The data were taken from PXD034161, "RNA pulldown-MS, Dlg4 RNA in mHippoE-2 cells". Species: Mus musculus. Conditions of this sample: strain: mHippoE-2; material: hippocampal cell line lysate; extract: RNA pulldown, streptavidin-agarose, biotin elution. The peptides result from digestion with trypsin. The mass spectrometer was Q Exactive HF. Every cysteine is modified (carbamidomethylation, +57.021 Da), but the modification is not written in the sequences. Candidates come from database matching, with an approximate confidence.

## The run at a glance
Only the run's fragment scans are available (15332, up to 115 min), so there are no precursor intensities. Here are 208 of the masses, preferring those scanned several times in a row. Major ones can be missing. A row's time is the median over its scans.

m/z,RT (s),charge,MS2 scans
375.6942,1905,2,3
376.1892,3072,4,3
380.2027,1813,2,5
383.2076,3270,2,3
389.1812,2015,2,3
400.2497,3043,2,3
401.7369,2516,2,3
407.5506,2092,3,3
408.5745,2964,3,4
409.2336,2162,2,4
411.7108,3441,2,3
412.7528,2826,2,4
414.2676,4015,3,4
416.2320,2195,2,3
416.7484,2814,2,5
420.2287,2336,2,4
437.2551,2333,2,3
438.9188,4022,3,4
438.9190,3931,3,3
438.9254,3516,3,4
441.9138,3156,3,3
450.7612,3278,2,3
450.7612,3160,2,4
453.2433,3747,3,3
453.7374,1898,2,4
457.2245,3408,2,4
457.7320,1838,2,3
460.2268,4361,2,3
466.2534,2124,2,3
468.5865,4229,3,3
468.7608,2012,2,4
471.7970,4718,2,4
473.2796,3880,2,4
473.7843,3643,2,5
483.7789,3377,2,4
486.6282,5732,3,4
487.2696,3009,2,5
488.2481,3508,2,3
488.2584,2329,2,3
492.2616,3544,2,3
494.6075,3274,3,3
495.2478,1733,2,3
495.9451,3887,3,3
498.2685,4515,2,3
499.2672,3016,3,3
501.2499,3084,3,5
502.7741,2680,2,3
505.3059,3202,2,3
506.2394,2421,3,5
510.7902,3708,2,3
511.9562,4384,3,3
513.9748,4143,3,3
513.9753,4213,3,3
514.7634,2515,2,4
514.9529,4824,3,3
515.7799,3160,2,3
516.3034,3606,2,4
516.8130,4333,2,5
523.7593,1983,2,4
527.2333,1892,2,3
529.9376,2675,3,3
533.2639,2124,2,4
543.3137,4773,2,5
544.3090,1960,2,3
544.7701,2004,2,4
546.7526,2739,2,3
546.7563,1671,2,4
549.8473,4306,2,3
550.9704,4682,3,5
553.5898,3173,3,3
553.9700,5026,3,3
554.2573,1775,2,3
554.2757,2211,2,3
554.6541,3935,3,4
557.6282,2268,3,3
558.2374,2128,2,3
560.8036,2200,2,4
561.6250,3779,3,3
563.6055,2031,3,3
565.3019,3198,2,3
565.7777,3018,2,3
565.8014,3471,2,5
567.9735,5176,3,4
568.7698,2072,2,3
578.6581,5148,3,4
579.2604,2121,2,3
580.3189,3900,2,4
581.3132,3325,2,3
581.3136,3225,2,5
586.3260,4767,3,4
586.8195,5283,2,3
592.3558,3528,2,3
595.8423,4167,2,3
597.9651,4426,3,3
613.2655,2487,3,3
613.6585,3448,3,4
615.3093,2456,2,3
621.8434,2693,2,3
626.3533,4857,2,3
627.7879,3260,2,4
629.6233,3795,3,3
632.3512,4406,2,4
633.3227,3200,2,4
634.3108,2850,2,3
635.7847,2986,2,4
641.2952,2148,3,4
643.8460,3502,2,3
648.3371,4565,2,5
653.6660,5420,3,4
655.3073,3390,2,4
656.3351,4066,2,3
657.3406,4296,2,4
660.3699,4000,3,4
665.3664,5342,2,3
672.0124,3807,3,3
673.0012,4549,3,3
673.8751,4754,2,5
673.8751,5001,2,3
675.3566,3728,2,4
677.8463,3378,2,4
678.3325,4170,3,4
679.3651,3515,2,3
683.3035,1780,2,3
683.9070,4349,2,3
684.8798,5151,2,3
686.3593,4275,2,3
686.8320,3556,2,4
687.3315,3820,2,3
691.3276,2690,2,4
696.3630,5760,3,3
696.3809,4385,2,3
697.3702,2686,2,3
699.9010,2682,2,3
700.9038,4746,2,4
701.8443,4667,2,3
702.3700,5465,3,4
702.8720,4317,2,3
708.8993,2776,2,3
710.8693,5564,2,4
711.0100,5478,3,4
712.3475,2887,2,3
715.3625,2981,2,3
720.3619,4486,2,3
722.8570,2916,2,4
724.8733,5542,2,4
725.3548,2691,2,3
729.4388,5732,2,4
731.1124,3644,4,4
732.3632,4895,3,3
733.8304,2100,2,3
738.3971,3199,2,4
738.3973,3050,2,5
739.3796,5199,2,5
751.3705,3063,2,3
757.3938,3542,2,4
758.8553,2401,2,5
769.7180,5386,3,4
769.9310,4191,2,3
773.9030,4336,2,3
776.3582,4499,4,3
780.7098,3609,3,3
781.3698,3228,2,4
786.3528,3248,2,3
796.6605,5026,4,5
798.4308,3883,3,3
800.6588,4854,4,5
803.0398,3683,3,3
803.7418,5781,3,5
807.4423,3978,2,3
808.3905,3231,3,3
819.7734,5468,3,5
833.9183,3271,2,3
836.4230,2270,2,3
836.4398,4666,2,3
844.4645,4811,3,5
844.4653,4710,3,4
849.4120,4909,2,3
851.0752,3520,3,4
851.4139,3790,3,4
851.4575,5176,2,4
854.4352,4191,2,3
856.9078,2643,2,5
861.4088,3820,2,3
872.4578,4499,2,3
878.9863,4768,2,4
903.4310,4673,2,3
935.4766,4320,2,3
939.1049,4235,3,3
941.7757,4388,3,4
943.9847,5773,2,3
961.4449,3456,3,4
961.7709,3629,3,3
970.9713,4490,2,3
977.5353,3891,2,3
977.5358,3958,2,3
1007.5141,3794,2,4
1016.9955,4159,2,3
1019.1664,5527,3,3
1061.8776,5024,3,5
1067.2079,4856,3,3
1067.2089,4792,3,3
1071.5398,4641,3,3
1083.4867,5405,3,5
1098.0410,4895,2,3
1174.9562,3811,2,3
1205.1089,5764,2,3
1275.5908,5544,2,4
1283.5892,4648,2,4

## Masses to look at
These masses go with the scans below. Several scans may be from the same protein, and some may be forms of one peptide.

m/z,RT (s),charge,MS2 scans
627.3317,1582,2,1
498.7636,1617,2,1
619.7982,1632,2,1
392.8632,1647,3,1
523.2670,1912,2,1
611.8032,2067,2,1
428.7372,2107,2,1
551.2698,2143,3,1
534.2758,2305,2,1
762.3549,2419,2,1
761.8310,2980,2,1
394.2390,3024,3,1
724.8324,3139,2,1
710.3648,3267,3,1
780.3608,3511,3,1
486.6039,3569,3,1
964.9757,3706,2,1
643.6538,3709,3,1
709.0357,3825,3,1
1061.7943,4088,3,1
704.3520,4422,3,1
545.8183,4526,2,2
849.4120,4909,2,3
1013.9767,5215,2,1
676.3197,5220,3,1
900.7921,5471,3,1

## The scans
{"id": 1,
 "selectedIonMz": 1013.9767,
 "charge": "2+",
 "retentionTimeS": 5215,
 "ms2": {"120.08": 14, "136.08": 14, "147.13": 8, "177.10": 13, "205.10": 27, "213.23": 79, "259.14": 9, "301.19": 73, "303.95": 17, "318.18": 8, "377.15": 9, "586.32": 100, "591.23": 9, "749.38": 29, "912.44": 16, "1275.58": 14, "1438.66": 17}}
ID: GFLDGVYSFEYYPSTPGK, 90%
Source protein: Filamin-B (Flnb, Q80X90)
Identified fragments: 301.19 y(3); 586.32 y(6); 749.38 y(7); 912.44 y(8); 1275.58 y(11); 1438.66 y(12); 205.10 b(2); 318.18 b(3); 177.10 a(2); 120.08 immonium F; 136.08 immonium Y

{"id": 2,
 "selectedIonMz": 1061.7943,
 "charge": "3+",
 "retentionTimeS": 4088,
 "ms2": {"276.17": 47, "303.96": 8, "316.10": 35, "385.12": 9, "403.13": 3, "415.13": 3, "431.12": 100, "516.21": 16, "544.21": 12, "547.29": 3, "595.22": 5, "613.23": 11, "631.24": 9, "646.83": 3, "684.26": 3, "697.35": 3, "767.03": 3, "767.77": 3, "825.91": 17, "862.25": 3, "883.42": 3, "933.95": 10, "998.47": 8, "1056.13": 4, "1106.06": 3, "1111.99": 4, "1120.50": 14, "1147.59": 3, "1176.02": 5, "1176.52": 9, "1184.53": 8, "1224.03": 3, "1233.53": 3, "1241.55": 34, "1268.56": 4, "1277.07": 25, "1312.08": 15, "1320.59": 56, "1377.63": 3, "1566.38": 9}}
ID: (pyro)-QGM(ox)DLSANQDEETDQETFQLEIDRDTR, 99%
Source protein: Fascin (Fscn1, Q61553)
Identified fragments: 276.17 y(2); 547.29 y(4); 646.83 y(10)^2; 697.35 y(11)^2; 825.91 y(13)^2; 883.42 y(14)^2; 933.95 y(15)^2; 998.47 y(16)^2; 1120.50 y(18)^2; 1184.53 y(19)^2; 1241.55 y(20)^2; 1277.07 y(21)^2; 1320.59 y(22)^2; 316.10 b(3); 431.12 b(4); 544.21 b(5); 631.24 b(6); 1111.99 y(18)-NH3^2; 1176.02 y(19)-NH3^2; 1268.56 y(21)-NH3^2; 1312.08 y(22)-NH3^2; 613.23 b(6)-H2O; 684.26 b(7)-H2O; 403.13 a(4); 516.21 a(5); 1176.52 y(19)-NH3^2+i

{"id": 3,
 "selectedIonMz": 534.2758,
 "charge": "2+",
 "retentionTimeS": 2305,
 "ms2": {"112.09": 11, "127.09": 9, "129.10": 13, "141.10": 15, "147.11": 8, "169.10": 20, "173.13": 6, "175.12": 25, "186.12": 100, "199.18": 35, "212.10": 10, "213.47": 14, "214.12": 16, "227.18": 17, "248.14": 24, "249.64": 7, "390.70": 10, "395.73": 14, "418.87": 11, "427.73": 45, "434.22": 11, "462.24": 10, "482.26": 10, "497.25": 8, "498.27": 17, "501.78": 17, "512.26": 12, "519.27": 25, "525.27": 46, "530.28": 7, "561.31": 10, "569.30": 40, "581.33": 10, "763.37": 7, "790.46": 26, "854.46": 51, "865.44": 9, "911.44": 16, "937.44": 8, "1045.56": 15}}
ID: DGSNIVYTAK, 55%
Source protein: DnaJ homolog subfamily B member 4 (Dnajb4, Q9D832), if the peptide is right
Identified fragments: 147.11 y(1); 482.26 y(4); 581.33 y(5); 129.10 y(1)-H2O; 790.46 y(7)-H2O; 395.73 y(7)-H2O^2; 525.27 precursor-H2O^2

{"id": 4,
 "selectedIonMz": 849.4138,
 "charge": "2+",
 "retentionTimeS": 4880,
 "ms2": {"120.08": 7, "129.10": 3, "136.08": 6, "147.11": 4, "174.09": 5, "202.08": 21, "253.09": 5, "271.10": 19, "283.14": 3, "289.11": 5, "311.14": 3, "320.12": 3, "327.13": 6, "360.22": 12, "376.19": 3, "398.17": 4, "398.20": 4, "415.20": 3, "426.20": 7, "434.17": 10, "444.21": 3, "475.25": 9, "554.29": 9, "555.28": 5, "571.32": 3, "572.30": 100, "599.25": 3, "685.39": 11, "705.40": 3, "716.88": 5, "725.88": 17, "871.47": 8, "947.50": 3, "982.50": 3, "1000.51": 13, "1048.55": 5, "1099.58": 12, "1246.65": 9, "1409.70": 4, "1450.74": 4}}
ID: no reliable match

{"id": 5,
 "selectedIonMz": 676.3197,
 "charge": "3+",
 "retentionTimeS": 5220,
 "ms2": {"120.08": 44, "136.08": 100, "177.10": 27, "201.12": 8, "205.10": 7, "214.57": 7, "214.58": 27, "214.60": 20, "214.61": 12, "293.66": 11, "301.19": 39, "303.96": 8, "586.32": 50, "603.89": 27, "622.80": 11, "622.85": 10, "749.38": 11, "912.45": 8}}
Same neutral mass as scan 1, at another charge and at about the same time. The peaks in common include scan 1's b(2), y(3), y(6), y(7) and y(8).
ID: GFLDGVYSFEYYPSTPGK, 90%
Source protein: Filamin-B (Flnb, Q80X90)
Identified fragments: 301.19 y(3); 586.32 y(6); 293.66 y(6)^2; 749.38 y(7); 912.45 y(8); 205.10 b(2); 177.10 a(2); 120.08 immonium F; 136.08 immonium Y

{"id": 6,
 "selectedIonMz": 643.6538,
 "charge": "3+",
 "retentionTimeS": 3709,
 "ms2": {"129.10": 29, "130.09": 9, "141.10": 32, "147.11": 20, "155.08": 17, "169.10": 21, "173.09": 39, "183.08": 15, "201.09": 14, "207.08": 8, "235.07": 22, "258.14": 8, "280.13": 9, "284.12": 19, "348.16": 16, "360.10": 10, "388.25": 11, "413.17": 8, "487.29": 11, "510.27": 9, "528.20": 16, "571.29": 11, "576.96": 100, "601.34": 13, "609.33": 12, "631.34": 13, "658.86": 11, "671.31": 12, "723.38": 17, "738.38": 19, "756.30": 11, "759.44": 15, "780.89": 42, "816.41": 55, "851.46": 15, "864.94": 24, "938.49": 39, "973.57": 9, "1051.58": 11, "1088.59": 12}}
ID: EAPADEDIDTLKQDLQK, 99%
Source protein: Ankycorbin (Rai14, Q9EP71)
Identified fragments: 147.11 y(1); 388.25 y(3); 631.34 y(5); 759.44 y(6); 973.57 y(8); 487.29 y(8)^2; 1088.59 y(9); 601.34 y(10)^2; 658.86 y(11)^2; 723.38 y(12)^2; 780.89 y(13)^2; 816.41 y(14)^2; 864.94 y(15)^2; 576.96 y(15)^3; 201.09 b(2); 129.10 y(1)-H2O; 130.09 y(1)-NH3; 258.14 y(2)-NH3; 183.08 b(2)-H2O; 280.13 b(3)-H2O; 173.09 a(2); 141.10 int AP-CO; 169.10 int AP; 284.12 int PAD; 360.10 int DED; 413.17 int PADE; 528.20 int PADED
Probably co-isolated: M(ox)SLSLEVATYR/2 at m/z 643.33, with 235.07 b(2); 348.16 b(3); 510.27 y(4); 609.33 y(5); 738.38 y(6); 851.46 y(7); 938.49 y(8); 1051.58 y(9)

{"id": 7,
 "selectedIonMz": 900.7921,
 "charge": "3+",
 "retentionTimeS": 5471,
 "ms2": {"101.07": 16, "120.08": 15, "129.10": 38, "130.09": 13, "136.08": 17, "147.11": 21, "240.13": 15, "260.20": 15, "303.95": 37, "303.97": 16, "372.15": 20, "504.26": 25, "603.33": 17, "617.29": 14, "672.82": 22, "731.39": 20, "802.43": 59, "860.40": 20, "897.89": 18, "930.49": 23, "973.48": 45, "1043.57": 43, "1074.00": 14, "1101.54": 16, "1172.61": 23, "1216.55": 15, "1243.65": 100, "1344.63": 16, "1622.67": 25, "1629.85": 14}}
ID: KLDGETTDLQDQIAELQAQVDELK, 99%
Source protein: Myosin-10 (Myh10, Q61879)
Identified fragments: 147.11 y(1); 260.20 y(2); 504.26 y(4); 603.33 y(5); 731.39 y(6); 802.43 y(7); 930.49 y(8); 1043.57 y(9); 1172.61 y(10); 1243.65 y(11); 860.40 b(8); 973.48 b(9); 1101.54 b(10); 1344.63 b(12); 672.82 b(12)^2; 129.10 y(1)-H2O; 130.09 y(1)-NH3; 372.15 int QDQ; 101.07 immonium Q

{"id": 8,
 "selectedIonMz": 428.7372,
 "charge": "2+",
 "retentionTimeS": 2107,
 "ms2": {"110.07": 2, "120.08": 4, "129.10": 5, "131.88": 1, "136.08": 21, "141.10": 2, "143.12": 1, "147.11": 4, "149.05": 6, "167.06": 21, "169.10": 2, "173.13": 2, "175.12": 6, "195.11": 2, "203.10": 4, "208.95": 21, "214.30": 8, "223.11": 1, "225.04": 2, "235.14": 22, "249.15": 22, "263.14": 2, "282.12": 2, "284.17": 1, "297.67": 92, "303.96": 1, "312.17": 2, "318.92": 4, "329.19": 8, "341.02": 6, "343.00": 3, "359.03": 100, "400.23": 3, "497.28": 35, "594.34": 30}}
ID: YVPPAPGR, 99%
Source protein: Filamin-B (Flnb, Q80X90)
Identified fragments: 175.12 y(1); 329.19 y(3); 400.23 y(4); 497.28 y(5); 249.15 y(5)^2; 594.34 y(6); 297.67 y(6)^2; 263.14 b(2); 312.17 y(3)-NH3; 235.14 a(2); 141.10 int PA-CO; 169.10 int PA; 195.11 int PP; 136.08 immonium Y

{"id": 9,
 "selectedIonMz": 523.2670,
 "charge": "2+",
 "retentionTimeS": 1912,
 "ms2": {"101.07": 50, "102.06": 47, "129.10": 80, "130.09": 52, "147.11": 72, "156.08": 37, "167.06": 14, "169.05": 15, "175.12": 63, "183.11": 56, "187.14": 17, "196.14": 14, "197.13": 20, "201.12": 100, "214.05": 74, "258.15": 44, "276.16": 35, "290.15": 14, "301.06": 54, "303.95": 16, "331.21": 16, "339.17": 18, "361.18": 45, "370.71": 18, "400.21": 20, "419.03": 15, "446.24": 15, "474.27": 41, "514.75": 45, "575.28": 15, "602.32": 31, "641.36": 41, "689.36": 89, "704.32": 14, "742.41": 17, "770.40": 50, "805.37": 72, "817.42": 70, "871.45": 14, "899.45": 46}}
ID: EVQSQLADR, 99%
Source protein: Protein CIP2A (Cip2a, Q8BWY9)
Identified fragments: 175.12 y(1); 290.15 y(2); 361.18 y(3); 474.27 y(4); 602.32 y(5); 689.36 y(6); 817.42 y(7); 400.21 y(7)-H2O^2; 339.17 b(3)-H2O; 102.06 a(1); 201.12 a(2); 514.75 precursor-NH3^2; 101.07 immonium Q
Probably co-isolated: QLTEEDGVR/2 at m/z 523.76, with 331.21 y(3); 446.24 y(4); 575.28 y(5); 704.32 y(6); 805.37 y(7)

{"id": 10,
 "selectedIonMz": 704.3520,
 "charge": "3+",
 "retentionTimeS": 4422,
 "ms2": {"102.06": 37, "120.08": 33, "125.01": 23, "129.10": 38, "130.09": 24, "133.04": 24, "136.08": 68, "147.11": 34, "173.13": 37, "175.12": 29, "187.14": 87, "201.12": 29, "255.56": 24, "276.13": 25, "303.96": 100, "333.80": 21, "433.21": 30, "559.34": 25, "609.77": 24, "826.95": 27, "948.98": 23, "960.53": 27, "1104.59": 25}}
ID: TALM(ox)LACETGSSNTVDALIK, 90%
Source protein: Ankycorbin (Rai14, Q9EP71)
Identified fragments: 147.11 y(1); 187.14 y(3)^2; 559.34 y(5); 960.53 y(9); 1104.59 y(11); 433.21 b(4); 129.10 y(1)-H2O; 130.09 y(1)-NH3; 102.06 immonium E; 133.04 immonium C(cam)

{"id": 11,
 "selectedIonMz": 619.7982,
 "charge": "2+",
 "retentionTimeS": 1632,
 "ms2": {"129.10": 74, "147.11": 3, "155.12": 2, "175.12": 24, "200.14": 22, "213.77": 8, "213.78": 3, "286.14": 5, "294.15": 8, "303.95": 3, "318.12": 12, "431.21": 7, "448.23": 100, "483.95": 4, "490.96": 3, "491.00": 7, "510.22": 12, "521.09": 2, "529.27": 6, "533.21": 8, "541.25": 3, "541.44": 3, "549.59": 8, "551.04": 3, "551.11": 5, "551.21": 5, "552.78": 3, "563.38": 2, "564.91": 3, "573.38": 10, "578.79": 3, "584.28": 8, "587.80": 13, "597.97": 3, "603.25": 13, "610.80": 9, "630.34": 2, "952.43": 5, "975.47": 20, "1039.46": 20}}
ID: AKSEEALSEM(ox)K, 99%
Source protein: Ankycorbin (Rai14, Q9EP71)
Identified fragments: 147.11 y(1); 294.15 y(2); 510.22 y(4); 952.43 y(8); 1039.46 y(9); 584.28 y(10)^2; 200.14 b(2); 129.10 y(1)-H2O; 630.34 y(6)-CH4SO; 975.47 y(9)-CH4SO; 587.80 precursor-CH4SO^2; 610.80 precursor-H2O^2

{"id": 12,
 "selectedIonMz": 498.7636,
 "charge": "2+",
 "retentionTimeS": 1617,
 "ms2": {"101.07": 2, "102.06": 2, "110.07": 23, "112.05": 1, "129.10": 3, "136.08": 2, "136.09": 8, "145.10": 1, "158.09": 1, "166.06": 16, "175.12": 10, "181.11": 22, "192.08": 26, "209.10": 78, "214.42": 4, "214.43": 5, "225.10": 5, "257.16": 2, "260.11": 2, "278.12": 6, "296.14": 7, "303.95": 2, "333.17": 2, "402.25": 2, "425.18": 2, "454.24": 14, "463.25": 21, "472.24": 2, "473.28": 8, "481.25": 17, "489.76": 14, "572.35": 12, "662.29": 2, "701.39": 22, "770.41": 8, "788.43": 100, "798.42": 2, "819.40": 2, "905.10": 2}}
ID: AHSEVAQVR, 99%
Source protein: Ankycorbin (Rai14, Q9EP71)
Identified fragments: 175.12 y(1); 402.25 y(3); 473.28 y(4); 572.35 y(5); 701.39 y(6); 788.43 y(7); 463.25 y(8)^2; 209.10 b(2); 296.14 b(3); 425.18 b(4); 158.09 y(1)-NH3; 257.16 y(2)-NH3; 770.41 y(7)-H2O; 454.24 y(8)-H2O^2; 278.12 b(3)-H2O; 181.11 a(2); 489.76 precursor-H2O^2; 225.10 int HS; 101.07 immonium Q; 102.06 immonium E; 110.07 immonium H

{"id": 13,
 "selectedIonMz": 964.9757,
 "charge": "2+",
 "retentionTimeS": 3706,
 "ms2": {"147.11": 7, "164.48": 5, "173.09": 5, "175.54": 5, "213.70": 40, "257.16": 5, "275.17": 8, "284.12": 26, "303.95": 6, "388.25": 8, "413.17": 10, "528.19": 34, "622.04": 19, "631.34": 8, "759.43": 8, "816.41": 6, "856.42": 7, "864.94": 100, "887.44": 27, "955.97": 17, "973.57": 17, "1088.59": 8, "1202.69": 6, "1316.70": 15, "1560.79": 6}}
Same neutral mass as scan 6, at another charge and at about the same time. Recurring here: that scan's y(1), y(3), y(5), y(6), y(8), y(9), y(14)^2 and y(15)^2.
ID: EAPADEDIDTLKQDLQK, 99%
Source protein: Ankycorbin (Rai14, Q9EP71)
Identified fragments: 147.11 y(1); 275.17 y(2); 388.25 y(3); 631.34 y(5); 759.43 y(6); 973.57 y(8); 1088.59 y(9); 1316.70 y(11); 1560.79 y(13); 816.41 y(14)^2; 864.94 y(15)^2; 257.16 y(2)-H2O; 856.42 y(15)-NH3^2; 173.09 a(2); 955.97 precursor-H2O^2; 284.12 int PAD; 413.17 int PADE; 528.19 int PADED

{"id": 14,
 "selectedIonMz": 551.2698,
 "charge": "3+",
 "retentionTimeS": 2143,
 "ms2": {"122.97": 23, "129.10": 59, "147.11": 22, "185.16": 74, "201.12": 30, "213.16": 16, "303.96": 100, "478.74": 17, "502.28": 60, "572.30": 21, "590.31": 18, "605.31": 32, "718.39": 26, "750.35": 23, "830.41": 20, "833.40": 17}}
ID: KNTDLQTTCESLNK, 90%
Source protein: Protein CIP2A (Cip2a, Q8BWY9)
Identified fragments: 147.11 y(1); 590.31 y(5); 750.35 y(6); 572.30 b(5); 129.10 y(1)-H2O; 833.40 y(7)-H2O

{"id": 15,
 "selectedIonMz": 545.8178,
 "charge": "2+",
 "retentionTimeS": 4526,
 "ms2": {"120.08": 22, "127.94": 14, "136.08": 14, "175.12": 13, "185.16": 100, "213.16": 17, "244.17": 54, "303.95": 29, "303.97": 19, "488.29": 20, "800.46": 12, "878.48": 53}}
ID: VIGYGLPFPK, 90%
Source protein: DnaJ homolog subfamily B member 4 (Dnajb4, Q9D832)
Identified fragments: 244.17 y(2); 488.29 y(4); 878.48 y(8); 213.16 b(2); 185.16 a(2); 120.08 immonium F; 136.08 immonium Y

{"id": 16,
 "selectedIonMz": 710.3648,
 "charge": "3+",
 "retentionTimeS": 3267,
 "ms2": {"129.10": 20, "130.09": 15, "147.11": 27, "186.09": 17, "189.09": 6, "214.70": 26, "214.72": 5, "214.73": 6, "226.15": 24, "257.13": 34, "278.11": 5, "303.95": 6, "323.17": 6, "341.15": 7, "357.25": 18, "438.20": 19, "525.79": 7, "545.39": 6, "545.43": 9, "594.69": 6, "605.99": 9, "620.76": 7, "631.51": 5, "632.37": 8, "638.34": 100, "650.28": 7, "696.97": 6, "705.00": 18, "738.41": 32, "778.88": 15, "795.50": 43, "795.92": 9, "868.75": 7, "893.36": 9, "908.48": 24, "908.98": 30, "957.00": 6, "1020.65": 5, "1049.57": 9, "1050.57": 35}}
ID: ESPPQDPDENPKPVLEPLK, 99%
Source protein: Obscurin-like protein 1 (Obsl1, D3YYU8)
Identified fragments: 147.11 y(1); 357.25 y(3); 795.50 y(7); 1020.65 y(9); 632.37 y(11)^2; 738.41 y(13)^2; 795.92 y(14)^2; 908.48 y(16)^2; 605.99 y(16)^3; 957.00 y(17)^2; 638.34 y(17)^3; 129.10 y(1)-H2O; 130.09 y(1)-NH3; 189.09 a(2); 323.17 int PPQ; 341.15 int PQD; 438.20 int PPQD; 650.28 int PPQDPD; 908.98 y(16)^2+i

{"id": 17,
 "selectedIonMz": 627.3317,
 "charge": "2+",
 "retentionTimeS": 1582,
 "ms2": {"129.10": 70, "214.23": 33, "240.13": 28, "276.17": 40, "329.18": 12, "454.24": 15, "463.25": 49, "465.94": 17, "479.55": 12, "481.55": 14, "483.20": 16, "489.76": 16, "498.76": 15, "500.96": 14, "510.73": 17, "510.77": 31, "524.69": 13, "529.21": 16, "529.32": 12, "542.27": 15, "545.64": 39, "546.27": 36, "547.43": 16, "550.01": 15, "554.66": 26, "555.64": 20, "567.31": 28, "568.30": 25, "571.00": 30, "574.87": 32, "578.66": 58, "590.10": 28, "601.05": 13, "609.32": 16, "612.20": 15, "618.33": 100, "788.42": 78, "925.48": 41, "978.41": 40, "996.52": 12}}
ID: EKAHSEVAQVR, 90%
Source protein: Ankycorbin (Rai14, Q9EP71)
Identified fragments: 788.42 y(7); 925.48 y(8); 463.25 y(8)^2; 996.52 y(9); 498.76 y(9)^2; 329.18 b(3); 454.24 y(8)-H2O^2; 489.76 y(9)-H2O^2; 240.13 b(2)-H2O; 618.33 precursor-H2O^2

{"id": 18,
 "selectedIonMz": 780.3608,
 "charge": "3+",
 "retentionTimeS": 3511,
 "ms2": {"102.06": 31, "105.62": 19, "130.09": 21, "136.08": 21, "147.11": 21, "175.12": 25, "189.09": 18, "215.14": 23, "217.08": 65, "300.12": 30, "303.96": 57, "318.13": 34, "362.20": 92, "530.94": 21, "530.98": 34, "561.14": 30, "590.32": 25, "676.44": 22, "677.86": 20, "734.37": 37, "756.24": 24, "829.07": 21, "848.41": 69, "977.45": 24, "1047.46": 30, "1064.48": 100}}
ID: TDTLCLNNTEISENGSDLSQK, 90%
Source protein: Ankycorbin (Rai14, Q9EP71)
Identified fragments: 147.11 y(1); 362.20 y(3); 590.32 y(5); 734.37 y(7); 848.41 y(8); 977.45 y(9); 1064.48 y(10); 217.08 b(2); 318.13 b(3); 130.09 y(1)-NH3; 1047.46 y(10)-NH3; 300.12 b(3)-H2O; 189.09 a(2); 215.14 int TL; 102.06 immonium E

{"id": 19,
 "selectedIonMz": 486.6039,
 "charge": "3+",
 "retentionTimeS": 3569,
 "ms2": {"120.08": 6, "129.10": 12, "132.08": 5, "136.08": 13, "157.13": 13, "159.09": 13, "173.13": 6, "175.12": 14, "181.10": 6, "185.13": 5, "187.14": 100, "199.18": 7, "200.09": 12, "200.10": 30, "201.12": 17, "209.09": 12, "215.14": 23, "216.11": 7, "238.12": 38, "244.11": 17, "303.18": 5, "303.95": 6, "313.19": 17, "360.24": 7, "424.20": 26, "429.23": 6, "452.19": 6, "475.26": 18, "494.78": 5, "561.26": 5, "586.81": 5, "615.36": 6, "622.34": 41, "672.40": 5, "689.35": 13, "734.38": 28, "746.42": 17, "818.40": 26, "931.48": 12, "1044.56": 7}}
ID: TIAQLIEKEEQR, 99%
Source protein: Protein CIP2A (Cip2a, Q8BWY9)
Identified fragments: 175.12 y(1); 303.18 y(2); 561.26 y(4); 689.35 y(5); 818.40 y(6); 931.48 y(7); 1044.56 y(8); 586.81 y(9)^2; 622.34 y(10)^2; 215.14 b(2); 187.14 a(2); 157.13 int IA-CO; 185.13 int IA; 200.10 int AQ; 313.19 int IAQ

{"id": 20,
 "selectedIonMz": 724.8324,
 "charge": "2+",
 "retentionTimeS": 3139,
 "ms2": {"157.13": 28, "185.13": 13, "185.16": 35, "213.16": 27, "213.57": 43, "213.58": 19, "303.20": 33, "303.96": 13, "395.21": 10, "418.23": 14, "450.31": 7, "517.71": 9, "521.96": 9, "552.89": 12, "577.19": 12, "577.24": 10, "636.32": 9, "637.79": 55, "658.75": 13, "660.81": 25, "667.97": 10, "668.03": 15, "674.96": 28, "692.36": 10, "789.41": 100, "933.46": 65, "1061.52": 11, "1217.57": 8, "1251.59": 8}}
ID: AGSGDQGSPPCFLR, 90%
Source protein: Obscurin-like protein 1 (Obsl1, D3YYU8)
Identified fragments: 692.36 y(5); 789.41 y(6); 933.46 y(8); 1061.52 y(9); 660.81 y(12)^2

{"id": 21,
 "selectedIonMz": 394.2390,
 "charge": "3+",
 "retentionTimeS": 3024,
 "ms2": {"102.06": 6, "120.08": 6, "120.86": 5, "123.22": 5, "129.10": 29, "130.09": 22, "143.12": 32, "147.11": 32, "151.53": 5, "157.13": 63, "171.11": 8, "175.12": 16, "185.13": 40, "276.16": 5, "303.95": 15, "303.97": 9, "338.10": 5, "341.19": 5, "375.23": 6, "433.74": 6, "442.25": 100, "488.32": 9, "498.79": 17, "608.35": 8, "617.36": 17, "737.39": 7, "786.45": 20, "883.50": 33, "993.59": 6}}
ID: LALPSRPGLEK, 99%
Source protein: Uncharacterized protein C19orf47 homolog (2310022A10Rik, G5E8E3)
Identified fragments: 147.11 y(1); 276.16 y(2); 786.45 y(7); 883.50 y(8); 442.25 y(8)^2; 498.79 y(9)^2; 185.13 b(2); 129.10 y(1)-H2O; 130.09 y(1)-NH3; 433.74 y(8)-NH3^2; 157.13 a(2); 143.12 int GL-CO; 171.11 int GL; 341.19 int PSR; 608.35 int PSRPGL; 102.06 immonium E

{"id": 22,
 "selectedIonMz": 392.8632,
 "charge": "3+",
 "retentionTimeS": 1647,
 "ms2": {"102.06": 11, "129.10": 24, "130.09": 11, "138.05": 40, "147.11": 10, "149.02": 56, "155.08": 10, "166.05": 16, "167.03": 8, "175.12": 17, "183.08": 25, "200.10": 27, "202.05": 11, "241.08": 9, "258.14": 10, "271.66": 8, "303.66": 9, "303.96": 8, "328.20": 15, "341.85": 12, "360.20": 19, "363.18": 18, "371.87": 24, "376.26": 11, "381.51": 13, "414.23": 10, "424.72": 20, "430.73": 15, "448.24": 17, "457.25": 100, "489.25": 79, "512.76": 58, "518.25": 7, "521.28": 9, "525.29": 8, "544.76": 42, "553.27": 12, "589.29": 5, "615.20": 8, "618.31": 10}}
ID: AQEELAGM(ox)RR, 99%
Source protein: Ankycorbin (Rai14, Q9EP71)
Identified fragments: 175.12 y(1); 303.66 y(5)^2; 360.20 y(6)^2; 424.72 y(7)^2; 489.25 y(8)^2; 553.27 y(9)^2; 200.10 b(2); 518.25 y(4)-NH3; 589.29 y(5)-NH3; 271.66 y(5)-CH4SO^2; 328.20 y(6)-CH4SO^2; 457.25 y(8)-CH4SO^2; 521.28 y(9)-CH4SO^2; 544.76 y(9)-NH3^2; 183.08 b(2)-NH3; 102.06 immonium E

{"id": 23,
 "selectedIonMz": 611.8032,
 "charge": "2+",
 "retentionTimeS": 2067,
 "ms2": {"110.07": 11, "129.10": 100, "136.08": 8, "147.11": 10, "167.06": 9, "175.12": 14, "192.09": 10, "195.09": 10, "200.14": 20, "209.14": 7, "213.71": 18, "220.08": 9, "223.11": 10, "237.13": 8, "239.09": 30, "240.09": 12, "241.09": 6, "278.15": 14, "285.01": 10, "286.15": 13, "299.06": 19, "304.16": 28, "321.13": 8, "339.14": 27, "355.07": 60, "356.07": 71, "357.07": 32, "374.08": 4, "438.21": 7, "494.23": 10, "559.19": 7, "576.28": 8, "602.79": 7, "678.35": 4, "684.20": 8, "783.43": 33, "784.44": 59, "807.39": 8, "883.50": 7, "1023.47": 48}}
Against scan 11, the neutral mass is about 15.99 Da lighter. Recurring here: scan 11's b(2) and y(1). Moved by the same mass, divided by the ion's charge: scan 11's y(2) to 278.15, y(4) to 494.23, y(9) to 1023.47, y(10)^2 to 576.28.
ID: AKSEEALSEMK, 99%
Source protein: Ankycorbin (Rai14, Q9EP71)
Identified fragments: 147.11 y(1); 278.15 y(2); 494.23 y(4); 304.16 y(5)^2; 678.35 y(6); 807.39 y(7); 1023.47 y(9); 576.28 y(10)^2; 200.14 b(2); 129.10 y(1)-H2O; 602.79 precursor-H2O^2

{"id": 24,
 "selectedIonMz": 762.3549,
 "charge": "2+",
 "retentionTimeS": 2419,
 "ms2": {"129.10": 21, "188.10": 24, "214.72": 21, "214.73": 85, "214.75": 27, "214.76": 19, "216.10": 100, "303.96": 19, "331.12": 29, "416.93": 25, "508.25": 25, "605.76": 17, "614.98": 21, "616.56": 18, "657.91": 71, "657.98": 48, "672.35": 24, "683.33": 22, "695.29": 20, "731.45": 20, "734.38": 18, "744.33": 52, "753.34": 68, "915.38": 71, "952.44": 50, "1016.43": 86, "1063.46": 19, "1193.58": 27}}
ID: NTDLQTTCESLNK, 90%
Source protein: Protein CIP2A (Cip2a, Q8BWY9)
Identified fragments: 952.44 y(8); 1193.58 y(10); 216.10 b(2); 331.12 b(3); 129.10 y(1)-H2O; 1063.46 y(9)-NH3; 188.10 a(2); 753.34 precursor-H2O^2

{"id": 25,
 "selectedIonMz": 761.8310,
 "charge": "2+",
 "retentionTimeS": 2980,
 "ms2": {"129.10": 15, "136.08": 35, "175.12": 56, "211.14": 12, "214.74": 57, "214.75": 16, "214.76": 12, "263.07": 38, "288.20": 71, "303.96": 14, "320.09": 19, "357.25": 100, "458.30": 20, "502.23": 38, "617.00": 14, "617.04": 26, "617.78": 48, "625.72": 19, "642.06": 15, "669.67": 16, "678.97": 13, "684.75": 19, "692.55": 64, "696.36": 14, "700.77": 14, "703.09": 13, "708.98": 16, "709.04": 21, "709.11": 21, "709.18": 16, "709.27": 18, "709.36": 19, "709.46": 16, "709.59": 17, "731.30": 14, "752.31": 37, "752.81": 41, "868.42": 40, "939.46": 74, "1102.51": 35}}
ID: M(ox)DGTYACSYTPLK, 99%
Source protein: Filamin-B (Flnb, Q80X90)
Identified fragments: 357.25 y(3); 458.30 y(4); 868.42 y(7); 939.46 y(8); 1102.51 y(9); 263.07 b(2); 320.09 b(3); 129.10 y(1)-H2O; 136.08 immonium Y

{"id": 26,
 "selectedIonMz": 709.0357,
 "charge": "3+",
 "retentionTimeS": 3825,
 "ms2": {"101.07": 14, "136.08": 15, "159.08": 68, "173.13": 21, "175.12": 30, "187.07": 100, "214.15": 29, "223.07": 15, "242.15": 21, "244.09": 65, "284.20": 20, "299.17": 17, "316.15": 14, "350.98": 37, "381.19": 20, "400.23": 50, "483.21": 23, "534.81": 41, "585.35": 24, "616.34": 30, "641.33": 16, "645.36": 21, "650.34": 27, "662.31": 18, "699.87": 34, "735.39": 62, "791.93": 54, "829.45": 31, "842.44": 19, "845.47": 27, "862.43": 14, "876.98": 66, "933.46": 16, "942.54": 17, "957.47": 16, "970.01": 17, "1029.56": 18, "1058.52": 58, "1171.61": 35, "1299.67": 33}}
ID: DAGEGLLAVQITDQEGKPQR, 99%
Source protein: Filamin-B (Flnb, Q80X90)
Identified fragments: 175.12 y(1); 400.23 y(3); 585.35 y(5); 842.44 y(7); 957.47 y(8); 1058.52 y(9); 1171.61 y(10); 1299.67 y(11); 650.34 y(11)^2; 699.87 y(12)^2; 735.39 y(13)^2; 791.93 y(14)^2; 876.98 y(16)^2; 970.01 y(18)^2; 187.07 b(2); 244.09 b(3); 641.33 y(11)-H2O^2; 159.08 a(2); 214.15 int QI-CO; 242.15 int QI; 284.20 int GLL; 299.17 int AVQ; 101.07 immonium Q

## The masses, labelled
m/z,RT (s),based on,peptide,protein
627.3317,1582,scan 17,EKAHSEVAQVR,Rai14
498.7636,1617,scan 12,AHSEVAQVR,Rai14
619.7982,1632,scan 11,AKSEEALSEM(ox)K,Rai14
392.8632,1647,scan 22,AQEELAGM(ox)RR,Rai14
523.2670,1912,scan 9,EVQSQLADR,Cip2a
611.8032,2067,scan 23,AKSEEALSEMK,Rai14
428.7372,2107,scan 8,YVPPAPGR,Flnb
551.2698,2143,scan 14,KNTDLQTTCESLNK,Cip2a
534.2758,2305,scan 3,DGSNIVYTAK (uncertain),"Dnajb4, if the peptide is right"
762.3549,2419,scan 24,NTDLQTTCESLNK,Cip2a
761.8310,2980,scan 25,M(ox)DGTYACSYTPLK,Flnb
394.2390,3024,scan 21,LALPSRPGLEK,Uncharacterized protein C19orf47 homolog (G5E8E3)
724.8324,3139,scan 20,AGSGDQGSPPCFLR,Obsl1
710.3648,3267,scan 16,ESPPQDPDENPKPVLEPLK,Obsl1
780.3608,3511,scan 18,TDTLCLNNTEISENGSDLSQK,Rai14
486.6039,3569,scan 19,TIAQLIEKEEQR,Cip2a
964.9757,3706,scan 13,EAPADEDIDTLKQDLQK,Rai14
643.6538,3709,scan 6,EAPADEDIDTLKQDLQK,Rai14
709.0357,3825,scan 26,DAGEGLLAVQITDQEGKPQR,Flnb
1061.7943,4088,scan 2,(pyro)-QGM(ox)DLSANQDEETDQETFQLEIDRDTR,Fscn1
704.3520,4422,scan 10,TALM(ox)LACETGSSNTVDALIK,Rai14
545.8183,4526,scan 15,VIGYGLPFPK,Dnajb4
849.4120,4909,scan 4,unknown,-
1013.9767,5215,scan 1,GFLDGVYSFEYYPSTPGK,Flnb
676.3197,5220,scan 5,GFLDGVYSFEYYPSTPGK,Flnb
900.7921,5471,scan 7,KLDGETTDLQDQIAELQAQVDELK,Myh10

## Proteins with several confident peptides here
- Scans 1, 5, 8, 25 and 26: 4 peptides of Filamin-B (Flnb, Q80X90). These scans cover residues 505-522, 700-712, 811-818 and 1546-1565 of its 2602 residues.
- Scans 6, 10, 11, 12, 13, 17, 18, 22 and 23: 7 peptides of Ankycorbin (Rai14, Q9EP71). These scans cover residues 187-206, 465-485, 525-541, 692-702, 814-824 and 858-867 of its 979 residues.
- Scans 9, 14, 19 and 24: 4 peptides of Protein CIP2A (Cip2a, Q8BWY9). These scans cover residues 746-759, 778-789 and 791-799 of its 907 residues.
- Scans 16 and 20: 2 peptides of Obscurin-like protein 1 (Obsl1, D3YYU8). These scans cover residues 3-16 and 231-249 of its 1804 residues.